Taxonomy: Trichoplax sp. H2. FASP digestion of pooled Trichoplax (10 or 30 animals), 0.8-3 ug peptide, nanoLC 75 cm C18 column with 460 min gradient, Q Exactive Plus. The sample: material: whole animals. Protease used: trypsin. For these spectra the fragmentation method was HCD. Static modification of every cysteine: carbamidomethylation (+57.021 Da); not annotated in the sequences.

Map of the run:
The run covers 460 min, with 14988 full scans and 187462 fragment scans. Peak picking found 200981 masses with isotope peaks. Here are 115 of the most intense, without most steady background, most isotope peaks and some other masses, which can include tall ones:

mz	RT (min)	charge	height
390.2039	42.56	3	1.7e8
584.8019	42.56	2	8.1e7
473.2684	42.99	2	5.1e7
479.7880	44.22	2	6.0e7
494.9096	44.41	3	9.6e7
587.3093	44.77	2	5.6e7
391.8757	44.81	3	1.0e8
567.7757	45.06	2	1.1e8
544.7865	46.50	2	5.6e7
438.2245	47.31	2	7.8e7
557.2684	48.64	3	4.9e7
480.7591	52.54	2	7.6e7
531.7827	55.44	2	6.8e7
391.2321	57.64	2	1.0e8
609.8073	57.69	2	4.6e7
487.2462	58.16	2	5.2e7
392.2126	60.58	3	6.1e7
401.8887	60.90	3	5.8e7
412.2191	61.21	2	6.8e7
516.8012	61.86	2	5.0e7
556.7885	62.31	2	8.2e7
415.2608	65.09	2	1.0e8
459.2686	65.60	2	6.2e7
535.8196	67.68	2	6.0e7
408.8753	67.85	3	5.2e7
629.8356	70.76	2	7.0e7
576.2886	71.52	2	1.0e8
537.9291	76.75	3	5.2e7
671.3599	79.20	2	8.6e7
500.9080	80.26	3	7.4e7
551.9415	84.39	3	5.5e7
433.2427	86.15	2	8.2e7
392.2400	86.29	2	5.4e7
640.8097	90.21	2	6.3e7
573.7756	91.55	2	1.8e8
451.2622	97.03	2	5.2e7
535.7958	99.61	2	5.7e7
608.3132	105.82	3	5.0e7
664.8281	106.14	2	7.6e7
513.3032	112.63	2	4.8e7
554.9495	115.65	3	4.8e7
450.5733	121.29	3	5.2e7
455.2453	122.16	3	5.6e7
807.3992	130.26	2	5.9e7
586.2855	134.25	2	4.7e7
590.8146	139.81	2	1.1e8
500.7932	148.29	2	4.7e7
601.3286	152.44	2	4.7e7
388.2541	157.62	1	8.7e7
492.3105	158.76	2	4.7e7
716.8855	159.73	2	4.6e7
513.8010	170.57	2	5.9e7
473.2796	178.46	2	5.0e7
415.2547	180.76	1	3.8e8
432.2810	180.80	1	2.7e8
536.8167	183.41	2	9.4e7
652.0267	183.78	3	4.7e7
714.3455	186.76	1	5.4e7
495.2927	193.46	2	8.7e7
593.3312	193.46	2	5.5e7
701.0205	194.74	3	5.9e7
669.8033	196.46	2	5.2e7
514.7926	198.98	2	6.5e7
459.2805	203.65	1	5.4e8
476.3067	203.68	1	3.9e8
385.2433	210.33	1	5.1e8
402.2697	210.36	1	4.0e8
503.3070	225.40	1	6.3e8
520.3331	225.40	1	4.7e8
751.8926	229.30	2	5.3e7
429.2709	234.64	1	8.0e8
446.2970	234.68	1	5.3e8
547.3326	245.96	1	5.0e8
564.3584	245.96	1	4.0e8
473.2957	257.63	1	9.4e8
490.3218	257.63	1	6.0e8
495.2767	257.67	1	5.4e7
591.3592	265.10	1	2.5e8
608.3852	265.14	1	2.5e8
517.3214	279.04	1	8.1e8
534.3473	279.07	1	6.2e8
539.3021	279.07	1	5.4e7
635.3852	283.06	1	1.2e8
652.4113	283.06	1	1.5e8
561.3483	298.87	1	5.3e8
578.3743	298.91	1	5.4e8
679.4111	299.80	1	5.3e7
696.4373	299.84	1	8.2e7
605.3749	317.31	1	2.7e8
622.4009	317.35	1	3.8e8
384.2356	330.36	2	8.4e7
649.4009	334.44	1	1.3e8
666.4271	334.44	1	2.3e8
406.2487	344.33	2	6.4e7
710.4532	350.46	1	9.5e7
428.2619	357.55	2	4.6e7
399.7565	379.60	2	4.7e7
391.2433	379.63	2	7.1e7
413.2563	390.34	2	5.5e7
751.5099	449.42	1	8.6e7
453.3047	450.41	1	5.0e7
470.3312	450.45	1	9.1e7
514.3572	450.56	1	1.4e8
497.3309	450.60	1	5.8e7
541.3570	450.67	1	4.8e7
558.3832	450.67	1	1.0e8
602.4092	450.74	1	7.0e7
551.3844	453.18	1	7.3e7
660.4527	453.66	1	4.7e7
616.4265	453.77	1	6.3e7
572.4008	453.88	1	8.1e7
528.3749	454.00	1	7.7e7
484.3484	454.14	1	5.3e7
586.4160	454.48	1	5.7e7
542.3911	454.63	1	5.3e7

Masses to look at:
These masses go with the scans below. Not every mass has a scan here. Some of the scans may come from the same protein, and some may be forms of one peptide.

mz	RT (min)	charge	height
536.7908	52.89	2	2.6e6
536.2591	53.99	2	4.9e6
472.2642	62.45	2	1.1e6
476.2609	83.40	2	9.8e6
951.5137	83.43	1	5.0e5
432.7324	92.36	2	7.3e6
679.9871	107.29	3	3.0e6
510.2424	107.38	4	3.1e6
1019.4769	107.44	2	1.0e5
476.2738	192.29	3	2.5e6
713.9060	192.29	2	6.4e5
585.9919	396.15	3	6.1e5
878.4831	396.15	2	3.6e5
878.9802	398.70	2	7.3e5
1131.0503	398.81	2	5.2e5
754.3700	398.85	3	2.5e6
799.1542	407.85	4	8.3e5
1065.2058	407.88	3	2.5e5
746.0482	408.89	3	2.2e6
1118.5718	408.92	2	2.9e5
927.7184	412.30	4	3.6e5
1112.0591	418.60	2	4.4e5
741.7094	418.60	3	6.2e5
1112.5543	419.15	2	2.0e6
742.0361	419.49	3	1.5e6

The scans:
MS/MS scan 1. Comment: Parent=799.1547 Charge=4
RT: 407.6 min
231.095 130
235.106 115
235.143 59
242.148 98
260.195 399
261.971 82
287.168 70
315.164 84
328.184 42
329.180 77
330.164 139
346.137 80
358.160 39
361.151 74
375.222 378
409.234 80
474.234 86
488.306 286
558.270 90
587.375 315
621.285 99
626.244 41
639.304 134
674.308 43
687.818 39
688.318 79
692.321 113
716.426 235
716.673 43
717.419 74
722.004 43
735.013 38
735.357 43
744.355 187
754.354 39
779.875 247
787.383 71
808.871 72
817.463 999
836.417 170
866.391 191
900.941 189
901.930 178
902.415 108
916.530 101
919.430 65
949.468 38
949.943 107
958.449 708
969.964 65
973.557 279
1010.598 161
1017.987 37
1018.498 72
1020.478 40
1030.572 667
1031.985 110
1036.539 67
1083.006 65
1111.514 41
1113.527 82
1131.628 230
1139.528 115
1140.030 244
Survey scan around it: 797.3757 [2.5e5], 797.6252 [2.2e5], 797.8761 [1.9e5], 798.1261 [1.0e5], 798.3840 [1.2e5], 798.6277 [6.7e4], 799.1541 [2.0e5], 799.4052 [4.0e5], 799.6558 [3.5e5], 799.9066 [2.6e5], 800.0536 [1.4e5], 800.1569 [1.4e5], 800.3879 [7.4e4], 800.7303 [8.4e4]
Peak labels:
231.095,internal-TE
242.148,b3+
260.195,y2+
315.164,internal-TGGV
328.184,internal-VID
329.180,b4+
330.164,internal-VTE
358.160,internal-LED
375.222,y3+
409.234,y7++
474.234,b5-H2O+
488.306,y4+
587.375,y5+
621.285,b6+
639.304,b19+++
674.308,b7-H2O+
692.321,b7+
722.004,b21+++
735.357,y21+++
744.355,b15++
779.875,b16++
817.463,y7+
836.417,b17++
900.941,b18++
916.530,y8+
949.943,b19-NH3++
958.449,b19++
973.557,y9+
1030.572,y10+
1031.985,b20++
1131.628,y11+
1139.528,b23++
1140.030,b23++ isotope
Call: LAGSYEALKGGHSSEALEDFTGGVTEVIDLK
How sure: 99%

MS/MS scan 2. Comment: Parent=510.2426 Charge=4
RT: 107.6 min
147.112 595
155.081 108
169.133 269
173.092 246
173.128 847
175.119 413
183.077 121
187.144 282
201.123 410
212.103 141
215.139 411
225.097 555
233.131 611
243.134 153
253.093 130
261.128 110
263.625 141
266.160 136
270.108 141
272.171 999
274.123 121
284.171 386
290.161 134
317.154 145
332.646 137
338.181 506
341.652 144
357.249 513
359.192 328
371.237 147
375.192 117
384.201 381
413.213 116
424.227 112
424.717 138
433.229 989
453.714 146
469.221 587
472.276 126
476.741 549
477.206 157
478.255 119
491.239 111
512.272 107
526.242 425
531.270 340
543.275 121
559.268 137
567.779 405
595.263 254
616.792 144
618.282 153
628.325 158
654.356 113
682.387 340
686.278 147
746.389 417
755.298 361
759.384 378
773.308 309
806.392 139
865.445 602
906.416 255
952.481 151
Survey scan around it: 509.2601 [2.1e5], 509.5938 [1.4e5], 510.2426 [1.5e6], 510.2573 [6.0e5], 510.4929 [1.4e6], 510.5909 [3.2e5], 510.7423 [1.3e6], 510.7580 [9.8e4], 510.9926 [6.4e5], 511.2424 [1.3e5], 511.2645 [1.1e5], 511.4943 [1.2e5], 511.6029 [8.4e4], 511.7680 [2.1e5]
Peak labels:
147.112,y1+
225.097,b2+
263.625,b5++
266.160,y2-H2O+
284.171,y2+
338.181,b3+
413.213,y3+
424.227,y7-H2O++
424.717,y7-NH3++
433.229,y7++
469.221,b4+
476.741,y8++
526.242,b5+
567.779,y10-H2O++
654.356,y5+
686.278,b6+
755.298,b7-H2O+
773.308,b7+
865.445,y7+
952.481,y8+
Call: HSLMGCSIEASPNQIEHK
How sure: 99%

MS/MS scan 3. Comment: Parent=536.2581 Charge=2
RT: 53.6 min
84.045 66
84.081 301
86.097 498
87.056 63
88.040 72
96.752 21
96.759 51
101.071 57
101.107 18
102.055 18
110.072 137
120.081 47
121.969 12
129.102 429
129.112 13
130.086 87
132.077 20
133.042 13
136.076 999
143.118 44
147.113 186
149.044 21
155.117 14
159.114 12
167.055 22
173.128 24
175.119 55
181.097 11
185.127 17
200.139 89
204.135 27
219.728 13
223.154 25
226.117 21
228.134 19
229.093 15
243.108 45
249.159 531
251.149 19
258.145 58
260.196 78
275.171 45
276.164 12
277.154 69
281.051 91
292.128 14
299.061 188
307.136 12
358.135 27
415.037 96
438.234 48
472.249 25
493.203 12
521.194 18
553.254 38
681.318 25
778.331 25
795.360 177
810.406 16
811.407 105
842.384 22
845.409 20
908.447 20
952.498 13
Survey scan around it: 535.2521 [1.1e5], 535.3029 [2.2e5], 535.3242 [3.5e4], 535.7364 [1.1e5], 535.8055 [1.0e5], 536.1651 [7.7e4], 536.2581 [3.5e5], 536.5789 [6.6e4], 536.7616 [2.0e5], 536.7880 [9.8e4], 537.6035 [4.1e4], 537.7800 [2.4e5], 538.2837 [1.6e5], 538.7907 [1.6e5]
Peak labels:
84.045,immonium Q-NH3
84.081,immonium K-NH3
86.097,immonium L/I
87.056,immonium N
88.040,immonium D
101.071,immonium Q
101.107,immonium K
129.102,y1-H2O+
130.086,y1-NH3+
136.076,immonium Y
147.113,y1+
200.139,internal-LN-CO
228.134,internal-LN
243.108,internal-NQ
249.159,a2+
258.145,y2-NH3+
275.171,y2+
277.154,b2+
292.128,internal-YQ
358.135,internal-NQD
438.234,y3+
521.194,internal-NQDY
681.318,y5+
778.331,y6-NH3+
795.360,y6+
908.447,y7+
Call: YLNQDYQK
How sure: 99%

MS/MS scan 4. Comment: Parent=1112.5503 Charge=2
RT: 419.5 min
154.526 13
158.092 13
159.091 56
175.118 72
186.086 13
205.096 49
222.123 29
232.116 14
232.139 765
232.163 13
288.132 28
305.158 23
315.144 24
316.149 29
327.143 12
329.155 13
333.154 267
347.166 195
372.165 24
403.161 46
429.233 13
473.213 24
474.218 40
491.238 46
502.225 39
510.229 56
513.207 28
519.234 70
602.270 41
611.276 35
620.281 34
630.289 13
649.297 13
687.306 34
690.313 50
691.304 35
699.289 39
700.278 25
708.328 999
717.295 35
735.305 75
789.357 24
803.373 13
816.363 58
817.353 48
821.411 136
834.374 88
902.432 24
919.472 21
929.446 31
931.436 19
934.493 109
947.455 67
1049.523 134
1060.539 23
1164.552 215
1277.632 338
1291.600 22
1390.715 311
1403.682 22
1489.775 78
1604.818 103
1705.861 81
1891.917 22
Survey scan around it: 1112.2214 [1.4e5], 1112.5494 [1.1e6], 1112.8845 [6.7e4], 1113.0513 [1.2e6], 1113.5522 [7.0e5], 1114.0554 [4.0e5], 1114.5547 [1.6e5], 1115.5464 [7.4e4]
Peak labels:
158.092,y1-NH3+
159.091,immonium W
175.118,y1+
186.086,internal-GQ
205.096,b2+
232.139,y2+
288.132,internal-WT
305.158,a3+
315.144,b3-H2O+
316.149,internal-TDV
329.155,y3-H2O+
333.154,b3+
347.166,y3+
372.165,internal-GQW
403.161,internal-WTD
429.233,internal-TDVI
473.213,internal-GQWT
491.238,a4+
502.225,internal-WTDV
510.229,y4+
519.234,b4+
602.270,b5-H2O+
611.276,y5+
620.281,b5+
690.313,y6-H2O+
691.304,y6-NH3+
708.328,y6+
717.295,b6-H2O+
735.305,b6+
816.363,b7-H2O+
817.353,b7-NH3+
821.411,y7+
834.374,b7+
929.446,b8-H2O+
934.493,y8+
947.455,b8+
1049.523,y9+
1060.539,b9+
1164.552,y10+
1277.632,y11+
1390.715,y12+
1403.682,b12+
1489.775,y13+
1604.818,y14+
1705.861,y15+
1891.917,y16+
Call: FGQWTDVIIDDLLPTYN(+0.98)GR
How sure: 99%

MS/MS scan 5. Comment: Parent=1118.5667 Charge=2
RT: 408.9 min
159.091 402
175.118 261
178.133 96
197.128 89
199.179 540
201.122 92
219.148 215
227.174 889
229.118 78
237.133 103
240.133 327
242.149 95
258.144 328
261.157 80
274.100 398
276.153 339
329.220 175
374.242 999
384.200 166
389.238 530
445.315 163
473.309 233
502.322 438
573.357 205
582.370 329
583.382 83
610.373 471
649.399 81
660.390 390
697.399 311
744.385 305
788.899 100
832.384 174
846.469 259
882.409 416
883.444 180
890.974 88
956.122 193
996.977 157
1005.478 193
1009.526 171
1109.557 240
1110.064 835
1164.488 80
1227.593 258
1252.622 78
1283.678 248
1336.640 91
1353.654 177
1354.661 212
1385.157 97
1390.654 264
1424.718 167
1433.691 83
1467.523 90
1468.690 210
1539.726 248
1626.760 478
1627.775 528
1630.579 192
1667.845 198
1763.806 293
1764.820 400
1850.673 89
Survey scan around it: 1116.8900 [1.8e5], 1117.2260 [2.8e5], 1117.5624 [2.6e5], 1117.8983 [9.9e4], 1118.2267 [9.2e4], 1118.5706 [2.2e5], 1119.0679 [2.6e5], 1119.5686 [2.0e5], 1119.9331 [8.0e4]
Peak labels:
159.091,immonium W
199.179,a2+
227.174,b2+
237.133,internal-VH
258.144,y2-H2O+
261.157,internal-IF
274.100,internal-SAD
276.153,y2+
374.242,b3+
384.200,internal-FVH
389.238,y3+
445.315,a4+
473.309,b4+
502.322,y4+
573.357,y5+
582.370,a5+
610.373,b5+
660.390,y6+
697.399,b6+
832.384,b14++
846.469,y7+
882.409,y15++
996.977,y17-NH3++
1005.478,y17++
1009.526,y8+
1109.557,precursor-H2O++
1227.593,b11+
1252.622,y10+
1336.640,y11-NH3+
1353.654,y11+
1354.661,y11+ isotope
1390.654,b12+
1468.690,y12+
1539.726,y13+
1626.760,y14+
1627.775,y14+ isotope
1763.806,y15+
1764.820,y15+ isotope
Call: LIFVHSADTNEYWSALLEK
How sure: 99%

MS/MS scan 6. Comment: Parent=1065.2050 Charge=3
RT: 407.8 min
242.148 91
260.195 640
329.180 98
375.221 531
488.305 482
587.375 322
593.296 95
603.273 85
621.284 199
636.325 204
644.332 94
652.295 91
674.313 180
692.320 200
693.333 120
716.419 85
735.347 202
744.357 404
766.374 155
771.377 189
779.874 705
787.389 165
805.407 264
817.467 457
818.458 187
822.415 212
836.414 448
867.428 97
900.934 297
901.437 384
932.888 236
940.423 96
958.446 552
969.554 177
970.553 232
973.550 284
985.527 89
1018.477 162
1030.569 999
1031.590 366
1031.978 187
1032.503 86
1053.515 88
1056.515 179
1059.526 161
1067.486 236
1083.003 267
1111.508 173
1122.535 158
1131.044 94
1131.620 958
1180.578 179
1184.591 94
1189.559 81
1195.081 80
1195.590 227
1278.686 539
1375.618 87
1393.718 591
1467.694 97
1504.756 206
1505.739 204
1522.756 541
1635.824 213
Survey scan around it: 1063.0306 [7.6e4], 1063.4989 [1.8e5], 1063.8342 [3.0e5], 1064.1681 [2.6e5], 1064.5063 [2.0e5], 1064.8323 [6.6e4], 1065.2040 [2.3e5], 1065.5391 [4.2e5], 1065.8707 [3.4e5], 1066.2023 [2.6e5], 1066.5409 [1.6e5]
Same neutral mass as scan 1, at another charge and at about the same time. Recurring here: scan 1's y2+, y3+, y4+, y5+, y7+, y9+, y10+ and y11+.
Peak labels:
242.148,b3+
260.195,y2+
329.180,b4+
375.221,y3+
488.305,y4+
587.375,y5+
603.273,b6-H2O+
621.284,b6+
636.325,b13++
674.313,b7-H2O+
692.320,b7+
716.419,y6+
735.347,b15-H2O++
744.357,b15++
779.874,b16++
787.389,b8-H2O+
805.407,b8+
817.467,y7+
836.414,b17++
900.934,b18++
901.437,b18++ isotope
958.446,b19++
973.550,y9+
1030.569,y10+
1031.978,b20++
1059.526,precursor-NH3+++
1122.535,y22-NH3++
1131.044,y22++
1131.620,y11+
1184.591,b12+
1195.081,y23++
1278.686,y12+
1393.718,y13+
1467.694,b29++
1504.756,y14-H2O+
1505.739,y14-NH3+
1522.756,y14+
1635.824,y15+
Call: LAGSYEALKGGHSSEALEDFTGGVTEVIDLK
How sure: 99%

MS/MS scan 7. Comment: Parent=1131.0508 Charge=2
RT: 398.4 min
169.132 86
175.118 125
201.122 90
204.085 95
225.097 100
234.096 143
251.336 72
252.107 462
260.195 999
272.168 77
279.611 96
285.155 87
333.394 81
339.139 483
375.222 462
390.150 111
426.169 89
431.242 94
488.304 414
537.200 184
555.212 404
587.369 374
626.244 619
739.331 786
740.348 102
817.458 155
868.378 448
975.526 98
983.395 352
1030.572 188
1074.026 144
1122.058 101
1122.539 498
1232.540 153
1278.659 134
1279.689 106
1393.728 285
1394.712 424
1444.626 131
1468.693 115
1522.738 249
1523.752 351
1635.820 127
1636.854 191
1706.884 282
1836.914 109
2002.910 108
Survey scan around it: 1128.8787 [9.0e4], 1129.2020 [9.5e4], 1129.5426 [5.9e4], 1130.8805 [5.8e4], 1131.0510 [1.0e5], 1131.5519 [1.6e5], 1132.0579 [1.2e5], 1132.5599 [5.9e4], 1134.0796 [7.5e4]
Relative to scan 1, the neutral mass is about 932.50 Da lighter. Shared peaks include scan 1's y2+, y3+, y4+, y5+, y7+ and y10+.
Peak labels:
201.122,internal-VT
225.097,internal-HS
234.096,b3-H2O+
252.107,b3+
260.195,y2+
339.139,b4+
375.222,y3+
426.169,b5+
488.304,y4+
537.200,b6-H2O+
555.212,b6+
587.369,y5+
626.244,b7+
739.331,b8+
817.458,y7+
868.378,b9+
983.395,b10+
1030.572,y10+
1074.026,y20++
1122.539,precursor-NH3++
1393.728,y13+
1444.626,b15+
1522.738,y14+
1523.752,y14+ isotope
1635.820,y15+
1706.884,y16+
Call: GGHSSEALEDFTGGVTEVIDLK
How sure: 99%

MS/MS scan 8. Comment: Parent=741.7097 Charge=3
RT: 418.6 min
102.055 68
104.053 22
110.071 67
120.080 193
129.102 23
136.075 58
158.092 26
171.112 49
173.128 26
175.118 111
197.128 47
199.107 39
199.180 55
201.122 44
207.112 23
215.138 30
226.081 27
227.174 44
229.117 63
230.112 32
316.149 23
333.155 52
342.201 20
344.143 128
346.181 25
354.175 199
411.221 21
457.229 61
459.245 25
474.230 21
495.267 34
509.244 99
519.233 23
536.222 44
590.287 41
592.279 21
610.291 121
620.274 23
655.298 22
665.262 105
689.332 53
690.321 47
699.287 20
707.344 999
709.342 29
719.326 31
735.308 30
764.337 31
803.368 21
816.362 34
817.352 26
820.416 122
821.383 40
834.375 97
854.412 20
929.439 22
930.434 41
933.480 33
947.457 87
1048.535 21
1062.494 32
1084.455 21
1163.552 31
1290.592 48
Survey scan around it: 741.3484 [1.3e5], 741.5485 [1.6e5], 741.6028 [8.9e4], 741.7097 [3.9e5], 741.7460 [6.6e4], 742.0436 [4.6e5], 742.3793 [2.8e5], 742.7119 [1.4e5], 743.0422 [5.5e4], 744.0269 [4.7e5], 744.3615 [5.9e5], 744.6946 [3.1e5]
Compared with scan 4, the neutral mass is about 0.98 Da lighter. Shared peaks include that scan's b3+, b4+, b5+, b6+, b7+, b8+ and y1+. Moved by the same mass: that scan's y3+ to 346.181, y4+ to 509.244, y5+ to 610.291, y6+ to 707.344, y9+ to 1048.535.
Peak labels:
120.080,immonium F
136.075,immonium Y
158.092,y1-NH3+
171.112,internal-PT-CO
175.118,y1+
199.107,internal-PT
199.180,internal-II-CO
201.122,internal-ID-CO
227.174,internal-II
229.117,internal-ID
316.149,internal-TDV
333.155,b3+
342.201,internal-IID
344.143,internal-IDD
346.181,y3+
354.175,y6++
457.229,internal-IIDD
509.244,y4+
519.233,b4+
592.279,y5-H2O+
610.291,y5+
620.274,b5+
689.332,y6-H2O+
690.321,y6-NH3+
707.344,y6+
735.308,b6+
816.362,b7-H2O+
817.352,b7-NH3+
834.375,b7+
929.439,b8-H2O+
930.434,b8-NH3+
947.457,b8+
1048.535,y9+
1290.592,b11+
Call: FGQWTDVIIDDLLPTYNGR
How sure: 99%

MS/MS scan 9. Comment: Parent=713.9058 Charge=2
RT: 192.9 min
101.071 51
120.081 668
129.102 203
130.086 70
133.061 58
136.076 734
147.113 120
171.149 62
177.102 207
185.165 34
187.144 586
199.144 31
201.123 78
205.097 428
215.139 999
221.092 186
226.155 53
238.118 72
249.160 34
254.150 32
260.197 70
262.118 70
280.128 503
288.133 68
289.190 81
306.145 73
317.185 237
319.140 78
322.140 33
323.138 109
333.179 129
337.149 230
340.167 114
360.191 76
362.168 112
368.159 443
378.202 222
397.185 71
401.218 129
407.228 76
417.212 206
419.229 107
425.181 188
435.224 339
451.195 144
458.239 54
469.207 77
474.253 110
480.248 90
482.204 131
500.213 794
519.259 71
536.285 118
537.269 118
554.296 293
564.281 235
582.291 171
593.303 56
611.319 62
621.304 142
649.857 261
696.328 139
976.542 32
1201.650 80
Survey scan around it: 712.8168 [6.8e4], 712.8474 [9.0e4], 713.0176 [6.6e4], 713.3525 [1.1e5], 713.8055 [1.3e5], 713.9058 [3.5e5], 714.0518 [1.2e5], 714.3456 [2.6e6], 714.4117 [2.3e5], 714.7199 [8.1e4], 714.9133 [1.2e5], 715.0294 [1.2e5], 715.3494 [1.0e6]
Peak labels:
101.071,immonium Q
120.081,immonium F
129.102,y1-H2O+
130.086,y1-NH3+
147.113,y1+
226.155,b2+
260.197,y2+
519.259,b9-NH3++
649.857,y11++
1201.650,y10+
Call: KPPNNLFDQILK
How sure: 90%

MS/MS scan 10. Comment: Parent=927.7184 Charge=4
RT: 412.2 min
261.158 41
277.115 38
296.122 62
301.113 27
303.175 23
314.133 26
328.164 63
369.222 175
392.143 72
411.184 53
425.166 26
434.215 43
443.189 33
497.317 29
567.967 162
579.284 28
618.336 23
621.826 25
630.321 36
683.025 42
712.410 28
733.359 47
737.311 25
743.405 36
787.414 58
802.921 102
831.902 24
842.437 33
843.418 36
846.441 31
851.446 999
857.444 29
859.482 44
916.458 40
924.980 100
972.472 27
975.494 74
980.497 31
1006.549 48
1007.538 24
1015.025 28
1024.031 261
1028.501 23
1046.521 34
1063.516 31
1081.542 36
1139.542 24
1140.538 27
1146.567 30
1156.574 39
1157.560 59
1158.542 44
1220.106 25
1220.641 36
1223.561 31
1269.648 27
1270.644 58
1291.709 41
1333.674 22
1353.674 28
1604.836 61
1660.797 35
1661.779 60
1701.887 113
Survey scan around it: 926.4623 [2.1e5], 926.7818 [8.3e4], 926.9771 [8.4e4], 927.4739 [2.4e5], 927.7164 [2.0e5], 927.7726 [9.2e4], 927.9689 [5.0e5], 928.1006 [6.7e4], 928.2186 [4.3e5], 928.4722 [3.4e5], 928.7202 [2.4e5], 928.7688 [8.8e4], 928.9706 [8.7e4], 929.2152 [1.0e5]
Peak labels:
261.158,internal-LF
277.115,internal-FE
296.122,internal-DPT-H2O
301.113,internal-N(+0.98)GQ
314.133,internal-DPT
369.222,y3+
392.143,internal-FED
411.184,internal-PPTD
497.317,y4+
567.967,y15+++
579.284,b10++
630.321,b5+
683.025,y18+++
712.410,y6+
743.405,b6+
802.921,y14++
842.437,y7-NH3+
851.446,y15++
857.444,b7+
859.482,y7+
916.458,y16-NH3++
924.980,y16++
972.472,b8+
975.494,y17++
1006.549,y8+
1015.025,y18-H2O++
1024.031,y18++
1081.542,y19++
1139.542,b10-H2O+
1140.538,b10-NH3+
1157.560,b10+
1270.644,b11+
1291.709,y11+
1604.836,y14+
1661.779,b14+
1701.887,y15+
Call: IKLDCLNN(+0.98)GQLFEDPTFPPTDATLFFSQKPPR
How sure: 95%

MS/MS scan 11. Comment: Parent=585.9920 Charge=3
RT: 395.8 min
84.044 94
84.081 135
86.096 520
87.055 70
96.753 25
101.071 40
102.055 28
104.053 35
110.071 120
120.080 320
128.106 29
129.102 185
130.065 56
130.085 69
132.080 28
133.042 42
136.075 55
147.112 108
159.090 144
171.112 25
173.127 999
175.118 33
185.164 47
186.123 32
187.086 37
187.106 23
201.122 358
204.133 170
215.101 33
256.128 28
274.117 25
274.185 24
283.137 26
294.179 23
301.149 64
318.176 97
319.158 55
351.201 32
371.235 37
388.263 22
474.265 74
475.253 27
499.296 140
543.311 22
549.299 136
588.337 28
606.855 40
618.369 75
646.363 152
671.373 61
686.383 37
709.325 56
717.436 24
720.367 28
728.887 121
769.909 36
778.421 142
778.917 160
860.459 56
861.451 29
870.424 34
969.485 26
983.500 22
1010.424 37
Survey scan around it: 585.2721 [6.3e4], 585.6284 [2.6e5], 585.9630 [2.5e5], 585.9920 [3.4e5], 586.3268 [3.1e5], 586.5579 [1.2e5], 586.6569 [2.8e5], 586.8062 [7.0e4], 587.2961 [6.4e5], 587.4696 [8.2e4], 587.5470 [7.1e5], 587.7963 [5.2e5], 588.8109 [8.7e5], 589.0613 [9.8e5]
Peak labels:
84.044,immonium E-H2O
84.081,immonium K-NH3
86.096,immonium L/I
87.055,immonium N
101.071,immonium Q
102.055,immonium E
129.102,y1-H2O+
130.085,y1-NH3+
147.112,y1+
171.112,internal-IG
173.127,a2+
186.123,y2-H2O+
187.106,y2-NH3+
201.122,b2+
204.133,y2+
215.101,internal-VD
294.179,y6++
301.149,y3-NH3+
318.176,y3+
474.265,y5+
606.855,y11++
671.373,y12++
720.367,y13-NH3++
728.887,y13++
769.909,y14-NH3++
778.421,y14++
778.917,y14++ isotope
Call: SLVDELRQEVIGVNGK
How sure: 99%

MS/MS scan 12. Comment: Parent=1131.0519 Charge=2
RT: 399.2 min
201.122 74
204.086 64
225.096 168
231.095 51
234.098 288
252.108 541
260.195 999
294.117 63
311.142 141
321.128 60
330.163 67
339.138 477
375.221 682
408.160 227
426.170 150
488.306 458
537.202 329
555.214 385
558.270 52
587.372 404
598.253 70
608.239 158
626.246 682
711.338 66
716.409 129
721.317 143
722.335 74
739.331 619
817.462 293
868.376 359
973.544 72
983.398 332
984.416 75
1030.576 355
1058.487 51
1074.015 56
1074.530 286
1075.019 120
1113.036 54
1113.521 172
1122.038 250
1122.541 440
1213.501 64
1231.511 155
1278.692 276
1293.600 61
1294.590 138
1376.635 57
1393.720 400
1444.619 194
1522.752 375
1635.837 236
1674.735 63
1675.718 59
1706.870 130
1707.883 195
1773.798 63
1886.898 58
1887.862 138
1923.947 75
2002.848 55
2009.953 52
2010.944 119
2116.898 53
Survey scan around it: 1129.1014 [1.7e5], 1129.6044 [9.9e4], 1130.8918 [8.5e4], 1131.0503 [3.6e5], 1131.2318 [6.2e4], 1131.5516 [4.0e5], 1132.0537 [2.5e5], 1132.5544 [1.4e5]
Same precursor as scan 7. Shared peaks include that scan's y5+, y7+, y10+, y13+, y14+, y15+, y16+ and y20++.
Peak labels:
201.122,internal-VT
225.096,internal-HS
231.095,internal-TE
234.098,b3-H2O+
252.108,b3+
260.195,y2+
311.142,a4+
321.128,b4-H2O+
330.163,internal-VTE
339.138,b4+
375.221,y3+
408.160,b5-H2O+
426.170,b5+
488.306,y4+
537.202,b6-H2O+
555.214,b6+
587.372,y5+
598.253,a7+
608.239,b7-H2O+
626.246,b7+
711.338,a8+
716.409,y6+
721.317,b8-H2O+
739.331,b8+
817.462,y7+
868.376,b9+
973.544,y9+
983.398,b10+
1030.576,y10+
1074.015,y20++
1122.038,precursor-H2O++
1122.541,precursor-NH3++
1213.501,b12-H2O+
1231.511,b12+
1278.692,y12+
1393.720,y13+
1444.619,b15+
1522.752,y14+
1635.837,y15+
1674.735,b17+
1706.870,y16+
1707.883,y16+ isotope
1773.798,b18+
1886.898,b19+
2009.953,y19+
2010.944,y19+ isotope
Call: GGHSSEALEDFTGGVTEVIDLK
How sure: 99%

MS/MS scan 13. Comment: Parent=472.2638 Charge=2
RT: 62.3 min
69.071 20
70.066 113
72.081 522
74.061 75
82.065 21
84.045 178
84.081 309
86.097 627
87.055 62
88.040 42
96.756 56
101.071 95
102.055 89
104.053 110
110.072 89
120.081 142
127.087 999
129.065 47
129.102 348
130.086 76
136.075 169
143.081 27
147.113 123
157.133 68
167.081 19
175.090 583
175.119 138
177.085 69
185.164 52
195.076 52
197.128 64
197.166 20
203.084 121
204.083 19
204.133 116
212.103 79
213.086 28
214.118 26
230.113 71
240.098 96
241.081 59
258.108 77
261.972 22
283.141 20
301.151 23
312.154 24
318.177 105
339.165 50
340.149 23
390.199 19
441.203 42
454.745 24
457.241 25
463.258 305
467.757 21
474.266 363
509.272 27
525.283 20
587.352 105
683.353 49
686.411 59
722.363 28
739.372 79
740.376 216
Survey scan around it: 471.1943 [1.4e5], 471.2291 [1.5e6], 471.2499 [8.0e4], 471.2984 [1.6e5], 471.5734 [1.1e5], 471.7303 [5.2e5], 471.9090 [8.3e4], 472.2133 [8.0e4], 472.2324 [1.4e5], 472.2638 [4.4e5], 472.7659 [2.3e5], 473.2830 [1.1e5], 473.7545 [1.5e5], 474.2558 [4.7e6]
Compared with scan 11, this peptide measures about 812.44 Da lighter. Shared peaks include scan 11's y1+, y2+, y3+ and y5+.
Peak labels:
72.081,immonium V
84.045,immonium E-H2O
84.081,immonium K-NH3
86.097,immonium L/I
87.055,immonium N
101.071,a1+
102.055,immonium E
129.102,y1-H2O+
130.086,y1-NH3+
147.113,y1+
204.133,y2+
230.113,a2+
240.098,b2-H2O+
241.081,b2-NH3+
258.108,b2+
301.151,y3-NH3+
318.177,y3+
339.165,b3-H2O+
340.149,b3-NH3+
457.241,y5-NH3+
463.258,precursor-H2O++
474.266,y5+
509.272,b5-H2O+
587.352,y6+
686.411,y7+
Call: QEVIGVNGK
How sure: 99%

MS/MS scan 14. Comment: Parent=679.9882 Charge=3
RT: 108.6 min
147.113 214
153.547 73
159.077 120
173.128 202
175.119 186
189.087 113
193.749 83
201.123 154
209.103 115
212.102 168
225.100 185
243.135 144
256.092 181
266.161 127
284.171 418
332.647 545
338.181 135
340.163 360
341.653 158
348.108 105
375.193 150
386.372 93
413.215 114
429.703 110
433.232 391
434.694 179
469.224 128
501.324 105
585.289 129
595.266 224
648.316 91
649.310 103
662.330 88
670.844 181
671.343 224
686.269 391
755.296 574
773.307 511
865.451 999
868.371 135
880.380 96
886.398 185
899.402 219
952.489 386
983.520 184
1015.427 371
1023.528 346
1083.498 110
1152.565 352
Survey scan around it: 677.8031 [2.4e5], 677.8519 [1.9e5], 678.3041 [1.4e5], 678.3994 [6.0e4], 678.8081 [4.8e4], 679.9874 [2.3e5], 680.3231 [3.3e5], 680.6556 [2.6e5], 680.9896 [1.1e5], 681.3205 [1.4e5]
The same neutral mass as scan 2, in a different charge state. Recurring here: scan 2's b6+, b7+, y1+, y2+, y3+, y7+, y7++ and y8+.
Peak labels:
147.113,y1+
159.077,internal-AS
173.128,internal-SL-CO
201.123,internal-SL
212.102,internal-PN
225.100,b2+
243.135,internal-IE
266.161,y2-H2O+
284.171,y2+
338.181,b3+
340.163,internal-PNQ
413.215,y3+
433.232,y7++
434.694,b8-H2O++
469.224,b4+
686.269,b6+
755.296,b7-H2O+
773.307,b7+
865.451,y7+
868.371,b8-H2O+
886.398,b8+
952.489,y8+
1015.427,b9+
1023.528,y9+
1152.565,y10+
Call: HSLMGCSIEASPNQIEHK
How sure: 99%

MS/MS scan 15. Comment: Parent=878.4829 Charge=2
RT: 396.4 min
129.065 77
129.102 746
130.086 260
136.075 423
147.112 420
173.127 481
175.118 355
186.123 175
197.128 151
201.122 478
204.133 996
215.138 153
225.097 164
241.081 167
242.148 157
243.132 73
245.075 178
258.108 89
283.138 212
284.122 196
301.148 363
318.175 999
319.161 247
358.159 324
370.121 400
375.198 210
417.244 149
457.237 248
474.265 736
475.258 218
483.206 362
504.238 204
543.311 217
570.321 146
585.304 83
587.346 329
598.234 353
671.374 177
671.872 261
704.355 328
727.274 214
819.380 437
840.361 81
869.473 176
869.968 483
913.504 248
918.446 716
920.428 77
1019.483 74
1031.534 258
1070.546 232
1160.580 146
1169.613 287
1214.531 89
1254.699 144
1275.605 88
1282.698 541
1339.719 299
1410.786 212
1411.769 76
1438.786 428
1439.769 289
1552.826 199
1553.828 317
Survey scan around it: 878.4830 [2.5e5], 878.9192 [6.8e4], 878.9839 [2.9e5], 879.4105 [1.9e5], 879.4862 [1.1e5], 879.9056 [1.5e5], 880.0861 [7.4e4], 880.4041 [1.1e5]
Same neutral mass as scan 11, in a different charge state. Recurring here: scan 11's b2+, y1+, y2+, y3+, y5+ and y12++.
Peak labels:
129.102,y1-H2O+
130.086,y1-NH3+
147.112,y1+
173.127,a2+
186.123,y2-H2O+
201.122,b2+
204.133,y2+
215.138,internal-EL-CO
243.132,internal-EL
245.075,internal-DE
258.108,internal-QE
301.148,y3-NH3+
318.175,y3+
358.159,internal-DEL
417.244,y4+
457.237,y5-NH3+
474.265,y5+
570.321,y6-NH3+
585.304,b10++
587.346,y6+
671.374,y12++
671.872,y12++ isotope
869.473,precursor-H2O++
869.968,precursor-NH3++
1070.546,b9+
1169.613,b10+
1254.699,a11+
1282.698,b11+
1339.719,b12+
1410.786,a13+
1438.786,b13+
1552.826,b14+
1553.828,b14+ isotope
Call: SLVDELRQEVIGVNGK
How sure: 99%

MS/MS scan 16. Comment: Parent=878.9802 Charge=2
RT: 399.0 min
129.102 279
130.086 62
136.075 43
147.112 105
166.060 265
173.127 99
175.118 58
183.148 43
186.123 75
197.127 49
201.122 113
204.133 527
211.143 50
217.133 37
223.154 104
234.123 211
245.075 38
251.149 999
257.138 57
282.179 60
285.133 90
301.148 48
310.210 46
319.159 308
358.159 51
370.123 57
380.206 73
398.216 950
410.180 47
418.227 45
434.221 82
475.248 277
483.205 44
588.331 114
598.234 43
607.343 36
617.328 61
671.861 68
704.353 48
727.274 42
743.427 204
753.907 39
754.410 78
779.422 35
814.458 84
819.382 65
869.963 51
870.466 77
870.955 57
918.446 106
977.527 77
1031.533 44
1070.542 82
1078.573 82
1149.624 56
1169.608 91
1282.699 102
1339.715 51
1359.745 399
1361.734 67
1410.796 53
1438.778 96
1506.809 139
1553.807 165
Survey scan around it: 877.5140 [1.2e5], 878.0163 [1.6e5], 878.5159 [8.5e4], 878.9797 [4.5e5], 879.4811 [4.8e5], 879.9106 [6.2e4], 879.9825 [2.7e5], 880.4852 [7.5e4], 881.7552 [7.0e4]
Compared with scan 11, the neutral mass is about 0.99 Da heavier. The peaks in common include that scan's b2+, y1+ and y2+. Moved by the same mass, divided by the ion's charge: that scan's y3+ to 319.159, y5+ to 475.248, y11++ to 607.343, y12++ to 671.861.
Peak labels:
129.102,y1-H2O+
130.086,y1-NH3+
147.112,y1+
173.127,a2+
186.123,y2-H2O+
201.122,b2+
204.133,y2+
282.179,b3-H2O+
301.148,y3-H2O+
319.159,y3+
358.159,internal-DEL
418.227,y4+
475.248,y5+
588.331,y6+
607.343,y11++
671.861,y12++
869.963,precursor-H2O++
870.466,precursor-H2O++ isotope
1070.542,b9+
1169.608,b10+
1282.699,b11+
1339.715,b12+
1438.778,b13+
1553.807,b14+
Call: SLVDELRQEVIGVN(+0.98)GK
How sure: 90%

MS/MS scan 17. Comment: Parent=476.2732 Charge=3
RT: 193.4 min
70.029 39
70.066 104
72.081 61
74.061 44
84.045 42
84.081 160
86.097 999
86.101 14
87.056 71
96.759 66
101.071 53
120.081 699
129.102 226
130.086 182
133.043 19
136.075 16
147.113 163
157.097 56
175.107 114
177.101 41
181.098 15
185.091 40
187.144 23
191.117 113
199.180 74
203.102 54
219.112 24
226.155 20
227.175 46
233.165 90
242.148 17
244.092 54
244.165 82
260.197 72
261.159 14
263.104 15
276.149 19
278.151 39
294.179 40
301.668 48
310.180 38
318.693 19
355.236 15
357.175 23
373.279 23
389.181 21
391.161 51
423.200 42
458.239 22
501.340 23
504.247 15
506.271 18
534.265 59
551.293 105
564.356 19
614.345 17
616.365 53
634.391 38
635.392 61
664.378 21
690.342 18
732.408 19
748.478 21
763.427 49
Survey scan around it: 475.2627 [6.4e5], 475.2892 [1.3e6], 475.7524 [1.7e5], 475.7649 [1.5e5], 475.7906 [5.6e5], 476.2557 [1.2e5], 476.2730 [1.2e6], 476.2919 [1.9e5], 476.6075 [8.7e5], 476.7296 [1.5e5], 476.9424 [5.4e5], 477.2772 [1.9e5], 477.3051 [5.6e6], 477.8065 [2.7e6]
The same neutral mass as scan 9, in a different charge state. Recurring here: that scan's b2+, y1+ and y2+.
Peak labels:
70.066,immonium P
74.061,y1++
84.045,immonium Q-NH3
84.081,immonium K-NH3
86.097,immonium L/I
87.056,immonium N
101.071,immonium Q
120.081,immonium F
129.102,y1-H2O+
130.086,y1-NH3+
147.113,y1+
187.144,y3++
199.180,internal-IL-CO
226.155,b2+
227.175,internal-IL
233.165,internal-LF-CO
242.148,internal-QI
244.092,internal-DQ
260.197,y2+
261.159,internal-LF
263.104,internal-FD
276.149,b5++
355.236,internal-QIL
357.175,internal-DQI
373.279,y3+
391.161,internal-FDQ
423.200,internal-PPNN
501.340,y4+
504.247,internal-LFDQ
534.265,b5-NH3+
551.293,b5+
616.365,y5+
664.378,b6+
763.427,y6+
Call: KPPNNLFDQILK
How sure: 99%

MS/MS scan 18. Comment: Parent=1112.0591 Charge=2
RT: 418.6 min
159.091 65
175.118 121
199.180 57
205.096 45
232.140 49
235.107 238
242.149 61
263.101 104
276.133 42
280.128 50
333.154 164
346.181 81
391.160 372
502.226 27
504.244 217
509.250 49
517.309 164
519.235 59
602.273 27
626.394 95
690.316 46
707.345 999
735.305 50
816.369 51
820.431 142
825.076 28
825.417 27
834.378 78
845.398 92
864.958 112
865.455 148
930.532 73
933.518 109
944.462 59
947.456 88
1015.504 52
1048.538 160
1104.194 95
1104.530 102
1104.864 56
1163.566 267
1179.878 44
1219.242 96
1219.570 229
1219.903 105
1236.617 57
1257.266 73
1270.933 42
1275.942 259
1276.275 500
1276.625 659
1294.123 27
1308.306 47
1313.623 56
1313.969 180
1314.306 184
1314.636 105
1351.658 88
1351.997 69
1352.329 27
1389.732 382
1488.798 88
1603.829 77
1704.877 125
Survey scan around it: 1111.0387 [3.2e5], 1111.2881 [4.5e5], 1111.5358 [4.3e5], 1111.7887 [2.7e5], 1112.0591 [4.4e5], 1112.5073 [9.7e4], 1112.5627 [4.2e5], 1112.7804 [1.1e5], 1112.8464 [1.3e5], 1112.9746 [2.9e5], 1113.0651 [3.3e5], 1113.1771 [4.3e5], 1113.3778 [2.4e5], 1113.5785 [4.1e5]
The same neutral mass as scan 8, in a different charge state and at about the same time. Recurring here: that scan's b6+, b7+, b8+, y1+, y3+, y4+, y6+ and y9+.
Peak labels:
159.091,immonium W
175.118,y1+
205.096,b2+
232.140,y2+
333.154,b3+
346.181,y3+
502.226,internal-WTDV
509.250,y4+
519.235,b4+
602.273,b5-H2O+
690.316,y6-NH3+
707.345,y6+
735.305,b6+
816.369,b7-H2O+
820.431,y7+
834.378,b7+
933.518,y8+
947.456,b8+
1048.538,y9+
1163.566,y10+
1389.732,y12+
1488.798,y13+
1603.829,y14+
1704.877,y15+
Call: FGQWTDVIIDDLLPTYNGR
How sure: 99%

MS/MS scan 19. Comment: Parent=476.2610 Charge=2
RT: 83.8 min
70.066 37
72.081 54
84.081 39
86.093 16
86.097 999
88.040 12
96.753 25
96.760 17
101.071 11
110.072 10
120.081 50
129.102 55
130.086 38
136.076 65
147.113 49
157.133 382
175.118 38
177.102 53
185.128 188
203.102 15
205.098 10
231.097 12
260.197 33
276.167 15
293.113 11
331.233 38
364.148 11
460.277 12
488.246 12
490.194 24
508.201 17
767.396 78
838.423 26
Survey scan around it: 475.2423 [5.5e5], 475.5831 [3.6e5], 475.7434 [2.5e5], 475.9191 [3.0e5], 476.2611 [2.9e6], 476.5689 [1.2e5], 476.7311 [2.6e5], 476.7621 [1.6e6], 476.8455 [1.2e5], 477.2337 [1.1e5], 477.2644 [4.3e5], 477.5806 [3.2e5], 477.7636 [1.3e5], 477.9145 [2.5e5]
Peak labels:
84.081,immonium K-NH3
86.097,immonium L/I
129.102,y1-H2O+
130.086,y1-NH3+
136.076,immonium Y
147.113,y1+
157.133,a2+
185.128,b2+
260.197,y2+
293.113,internal-YE
331.233,y3+
364.148,internal-YEA
460.277,y4+
767.396,y7+
838.423,y8+
Call: LAGSYEALK
How sure: 99%

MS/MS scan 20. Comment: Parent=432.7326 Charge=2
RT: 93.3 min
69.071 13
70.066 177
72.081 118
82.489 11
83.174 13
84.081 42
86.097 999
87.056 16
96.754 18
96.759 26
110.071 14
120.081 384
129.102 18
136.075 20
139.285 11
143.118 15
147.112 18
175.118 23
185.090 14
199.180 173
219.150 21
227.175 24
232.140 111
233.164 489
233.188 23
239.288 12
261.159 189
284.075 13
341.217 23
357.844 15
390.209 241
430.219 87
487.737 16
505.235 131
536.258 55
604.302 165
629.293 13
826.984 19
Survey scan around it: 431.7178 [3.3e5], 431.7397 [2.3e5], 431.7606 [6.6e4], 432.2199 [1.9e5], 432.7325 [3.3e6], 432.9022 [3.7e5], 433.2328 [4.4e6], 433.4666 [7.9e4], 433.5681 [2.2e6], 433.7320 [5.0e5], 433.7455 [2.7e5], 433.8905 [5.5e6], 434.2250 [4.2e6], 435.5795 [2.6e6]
Peak labels:
72.081,immonium V
86.097,immonium L/I
120.081,immonium F
175.118,y1+
233.164,a2+
261.159,b2+
390.209,y4+
505.235,y5+
604.302,y6+
Call: LFVDGASR
How sure: 60%

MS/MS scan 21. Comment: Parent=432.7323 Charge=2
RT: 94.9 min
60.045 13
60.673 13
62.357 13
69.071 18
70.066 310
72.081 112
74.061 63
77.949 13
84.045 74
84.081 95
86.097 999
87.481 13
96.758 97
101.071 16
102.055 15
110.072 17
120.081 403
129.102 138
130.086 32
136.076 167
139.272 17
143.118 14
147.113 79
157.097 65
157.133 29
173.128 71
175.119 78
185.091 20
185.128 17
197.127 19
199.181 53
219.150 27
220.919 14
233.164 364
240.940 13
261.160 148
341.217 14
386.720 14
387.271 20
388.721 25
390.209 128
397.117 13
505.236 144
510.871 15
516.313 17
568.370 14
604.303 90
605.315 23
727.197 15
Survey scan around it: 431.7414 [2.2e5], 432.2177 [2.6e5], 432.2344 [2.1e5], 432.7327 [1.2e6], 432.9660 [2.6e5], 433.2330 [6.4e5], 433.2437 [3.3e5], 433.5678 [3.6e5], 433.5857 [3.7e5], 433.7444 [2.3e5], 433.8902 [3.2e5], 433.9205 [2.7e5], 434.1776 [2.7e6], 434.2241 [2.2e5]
Peak labels:
60.045,immonium S
72.081,immonium V
86.097,immonium L/I
120.081,immonium F
175.119,y1+
233.164,a2+
261.160,b2+
390.209,y4+
505.236,y5+
604.303,y6+
Call: LFVDGASR
How sure: 55%

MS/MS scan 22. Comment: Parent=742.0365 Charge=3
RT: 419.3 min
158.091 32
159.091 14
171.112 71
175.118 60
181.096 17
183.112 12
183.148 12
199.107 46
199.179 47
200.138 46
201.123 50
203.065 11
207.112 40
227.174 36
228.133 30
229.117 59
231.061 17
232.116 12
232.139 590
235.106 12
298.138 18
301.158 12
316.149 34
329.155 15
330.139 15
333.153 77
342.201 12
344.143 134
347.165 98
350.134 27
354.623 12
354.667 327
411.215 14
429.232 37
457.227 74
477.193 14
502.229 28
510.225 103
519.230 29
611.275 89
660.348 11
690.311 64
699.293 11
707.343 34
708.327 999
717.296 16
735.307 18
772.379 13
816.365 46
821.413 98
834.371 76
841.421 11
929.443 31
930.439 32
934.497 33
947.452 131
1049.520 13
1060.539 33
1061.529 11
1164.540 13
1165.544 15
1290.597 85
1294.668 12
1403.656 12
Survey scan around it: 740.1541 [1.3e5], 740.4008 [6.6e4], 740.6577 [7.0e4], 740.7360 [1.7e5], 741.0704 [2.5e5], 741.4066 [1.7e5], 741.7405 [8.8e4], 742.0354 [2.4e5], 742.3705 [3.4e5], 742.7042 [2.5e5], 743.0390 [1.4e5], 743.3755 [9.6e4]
The same neutral mass as scan 4, in a different charge state and at about the same time. Recurring here: scan 4's y3+, y4+, y5+, y6+, y7+, y8+, y9+ and y10+.
Peak labels:
158.091,y1-NH3+
159.091,immonium W
171.112,internal-PT-CO
175.118,y1+
181.096,internal-PT-H2O
199.107,internal-PT
199.179,internal-II-CO
201.123,internal-ID-CO
203.065,internal-DD-CO
227.174,internal-II
229.117,internal-ID
231.061,internal-DD
232.139,y2+
298.138,internal-TDV-H2O
316.149,internal-TDV
329.155,y3-H2O+
330.139,y3-NH3+
333.153,b3+
342.201,internal-IID
344.143,internal-IDD
347.165,y3+
354.667,y6++
411.215,y7++
429.232,internal-TDVI
457.227,internal-IIDD
477.193,internal-PTYN(+0.98)
502.229,internal-WTDV
510.225,y4+
519.230,b4+
611.275,y5+
690.311,y6-H2O+
708.327,y6+
717.296,b6-H2O+
735.307,b6+
816.365,b7-H2O+
821.413,y7+
834.371,b7+
929.443,b8-H2O+
930.439,b8-NH3+
934.497,y8+
947.452,b8+
1049.520,y9+
1060.539,b9+
1164.540,y10+
1165.544,y10+ isotope
1290.597,b11+
Call: FGQWTDVIIDDLLPTYN(+0.98)GR
How sure: 99%

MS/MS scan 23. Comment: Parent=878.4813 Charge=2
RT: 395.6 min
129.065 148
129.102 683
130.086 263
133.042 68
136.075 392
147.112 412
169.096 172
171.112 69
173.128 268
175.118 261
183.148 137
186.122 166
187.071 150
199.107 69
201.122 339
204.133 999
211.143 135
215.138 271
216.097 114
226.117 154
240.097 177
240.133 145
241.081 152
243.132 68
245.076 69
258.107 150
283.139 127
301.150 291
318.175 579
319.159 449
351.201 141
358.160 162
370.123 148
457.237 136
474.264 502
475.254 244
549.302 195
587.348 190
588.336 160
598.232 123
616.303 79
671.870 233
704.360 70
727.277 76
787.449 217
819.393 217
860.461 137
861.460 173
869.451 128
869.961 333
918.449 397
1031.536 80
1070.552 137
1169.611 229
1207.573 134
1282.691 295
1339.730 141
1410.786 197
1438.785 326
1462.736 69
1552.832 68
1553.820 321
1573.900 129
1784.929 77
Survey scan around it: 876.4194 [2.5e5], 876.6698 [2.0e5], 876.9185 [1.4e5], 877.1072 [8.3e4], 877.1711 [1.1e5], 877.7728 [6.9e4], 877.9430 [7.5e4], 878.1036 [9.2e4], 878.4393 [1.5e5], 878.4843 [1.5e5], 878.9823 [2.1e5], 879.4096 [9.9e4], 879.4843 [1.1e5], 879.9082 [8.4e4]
The same precursor as scan 15. Shared peaks include scan 15's b11+, b13+, b14+, y1+, y2+, y3+, y5+ and y6+.
Peak labels:
129.102,y1-H2O+
130.086,y1-NH3+
147.112,y1+
171.112,internal-IG
173.128,a2+
186.122,y2-H2O+
201.122,b2+
204.133,y2+
215.138,internal-EL-CO
240.097,internal-QE-H2O
243.132,internal-EL
245.076,internal-DE
258.107,internal-QE
301.150,y3-NH3+
318.175,y3+
358.160,internal-DEL
457.237,y5-NH3+
474.264,y5+
587.348,y6+
869.961,precursor-NH3++
1070.552,b9+
1169.611,b10+
1282.691,b11+
1410.786,a13+
1438.785,b13+
1552.832,b14+
Call: SLVDELRQEVIGVNGK
How sure: 99%

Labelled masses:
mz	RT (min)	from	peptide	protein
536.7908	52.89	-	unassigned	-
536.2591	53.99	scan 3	YLNQDYQK	Calpain-3 (B3RJS5)
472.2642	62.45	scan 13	QEVIGVNGK	Small ribosomal subunit protein RACK1 (B3RW27)
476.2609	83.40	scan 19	LAGSYEALK	Calpain-3 (B3RJS5)
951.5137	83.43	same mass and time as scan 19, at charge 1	LAGSYEALK	Calpain-3 (B3RJS5)
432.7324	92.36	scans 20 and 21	LFVDGASR (uncertain)	Calpain-3 (B3RJS5), if the peptide is right
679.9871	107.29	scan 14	HSLMGCSIEASPNQIEHK	Calpain-3 (B3RJS5)
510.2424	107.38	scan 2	HSLMGCSIEASPNQIEHK	Calpain-3 (B3RJS5)
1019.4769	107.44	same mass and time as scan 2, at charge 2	HSLMGCSIEASPNQIEHK	Calpain-3 (B3RJS5)
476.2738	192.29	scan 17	KPPNNLFDQILK	Calpain-3 (B3RJS5)
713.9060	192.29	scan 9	KPPNNLFDQILK	Calpain-3 (B3RJS5)
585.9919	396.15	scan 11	SLVDELRQEVIGVNGK	Small ribosomal subunit protein RACK1 (B3RW27)
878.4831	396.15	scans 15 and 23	SLVDELRQEVIGVNGK	Small ribosomal subunit protein RACK1 (B3RW27)
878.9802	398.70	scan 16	SLVDELRQEVIGVN(+0.98)GK	Small ribosomal subunit protein RACK1 (B3RW27)
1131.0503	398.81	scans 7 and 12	GGHSSEALEDFTGGVTEVIDLK	Calpain-3 (B3RJS5)
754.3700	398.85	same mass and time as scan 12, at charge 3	GGHSSEALEDFTGGVTEVIDLK	Calpain-3 (B3RJS5)
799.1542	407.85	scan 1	LAGSYEALKGGHSSEALEDFTGGVTEVIDLK	Calpain-3 (B3RJS5)
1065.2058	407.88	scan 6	LAGSYEALKGGHSSEALEDFTGGVTEVIDLK	Calpain-3 (B3RJS5)
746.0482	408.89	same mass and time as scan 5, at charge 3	LIFVHSADTNEYWSALLEK	Calpain-3 (B3RJS5)
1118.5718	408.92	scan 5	LIFVHSADTNEYWSALLEK	Calpain-3 (B3RJS5)
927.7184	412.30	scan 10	IKLDCLNN(+0.98)GQLFEDPTFPPTDATLFFSQKPPR	Calpain-3 (B3RJS5)
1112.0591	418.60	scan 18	FGQWTDVIIDDLLPTYNGR	Calpain-3 (B3RJS5)
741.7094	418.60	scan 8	FGQWTDVIIDDLLPTYNGR	Calpain-3 (B3RJS5)
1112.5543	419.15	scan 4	FGQWTDVIIDDLLPTYN(+0.98)GR	Calpain-3 (B3RJS5)
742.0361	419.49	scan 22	FGQWTDVIIDDLLPTYN(+0.98)GR	Calpain-3 (B3RJS5)

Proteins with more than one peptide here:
- Scans 1, 2, 3, 4, 5, 6, 7, 8, 9, 10, 12, 14, 17, 18, 19 and 22: 9 peptides of Calpain-3 (TRIADDRAFT_63582, B3RJS5, Trichoplax adhaerens). These scans cover residues 11-50, 125-162, 167-209 and 214-231 of its 692 residues. Scans 20 and 21 may belong here too.
- Scans 11, 13, 15, 16 and 23: 2 peptides of Small ribosomal subunit protein RACK1 (TRIADDRAFT_37621, B3RW27, Trichoplax adhaerens). These scans cover residues 266-281 of its 322 residues.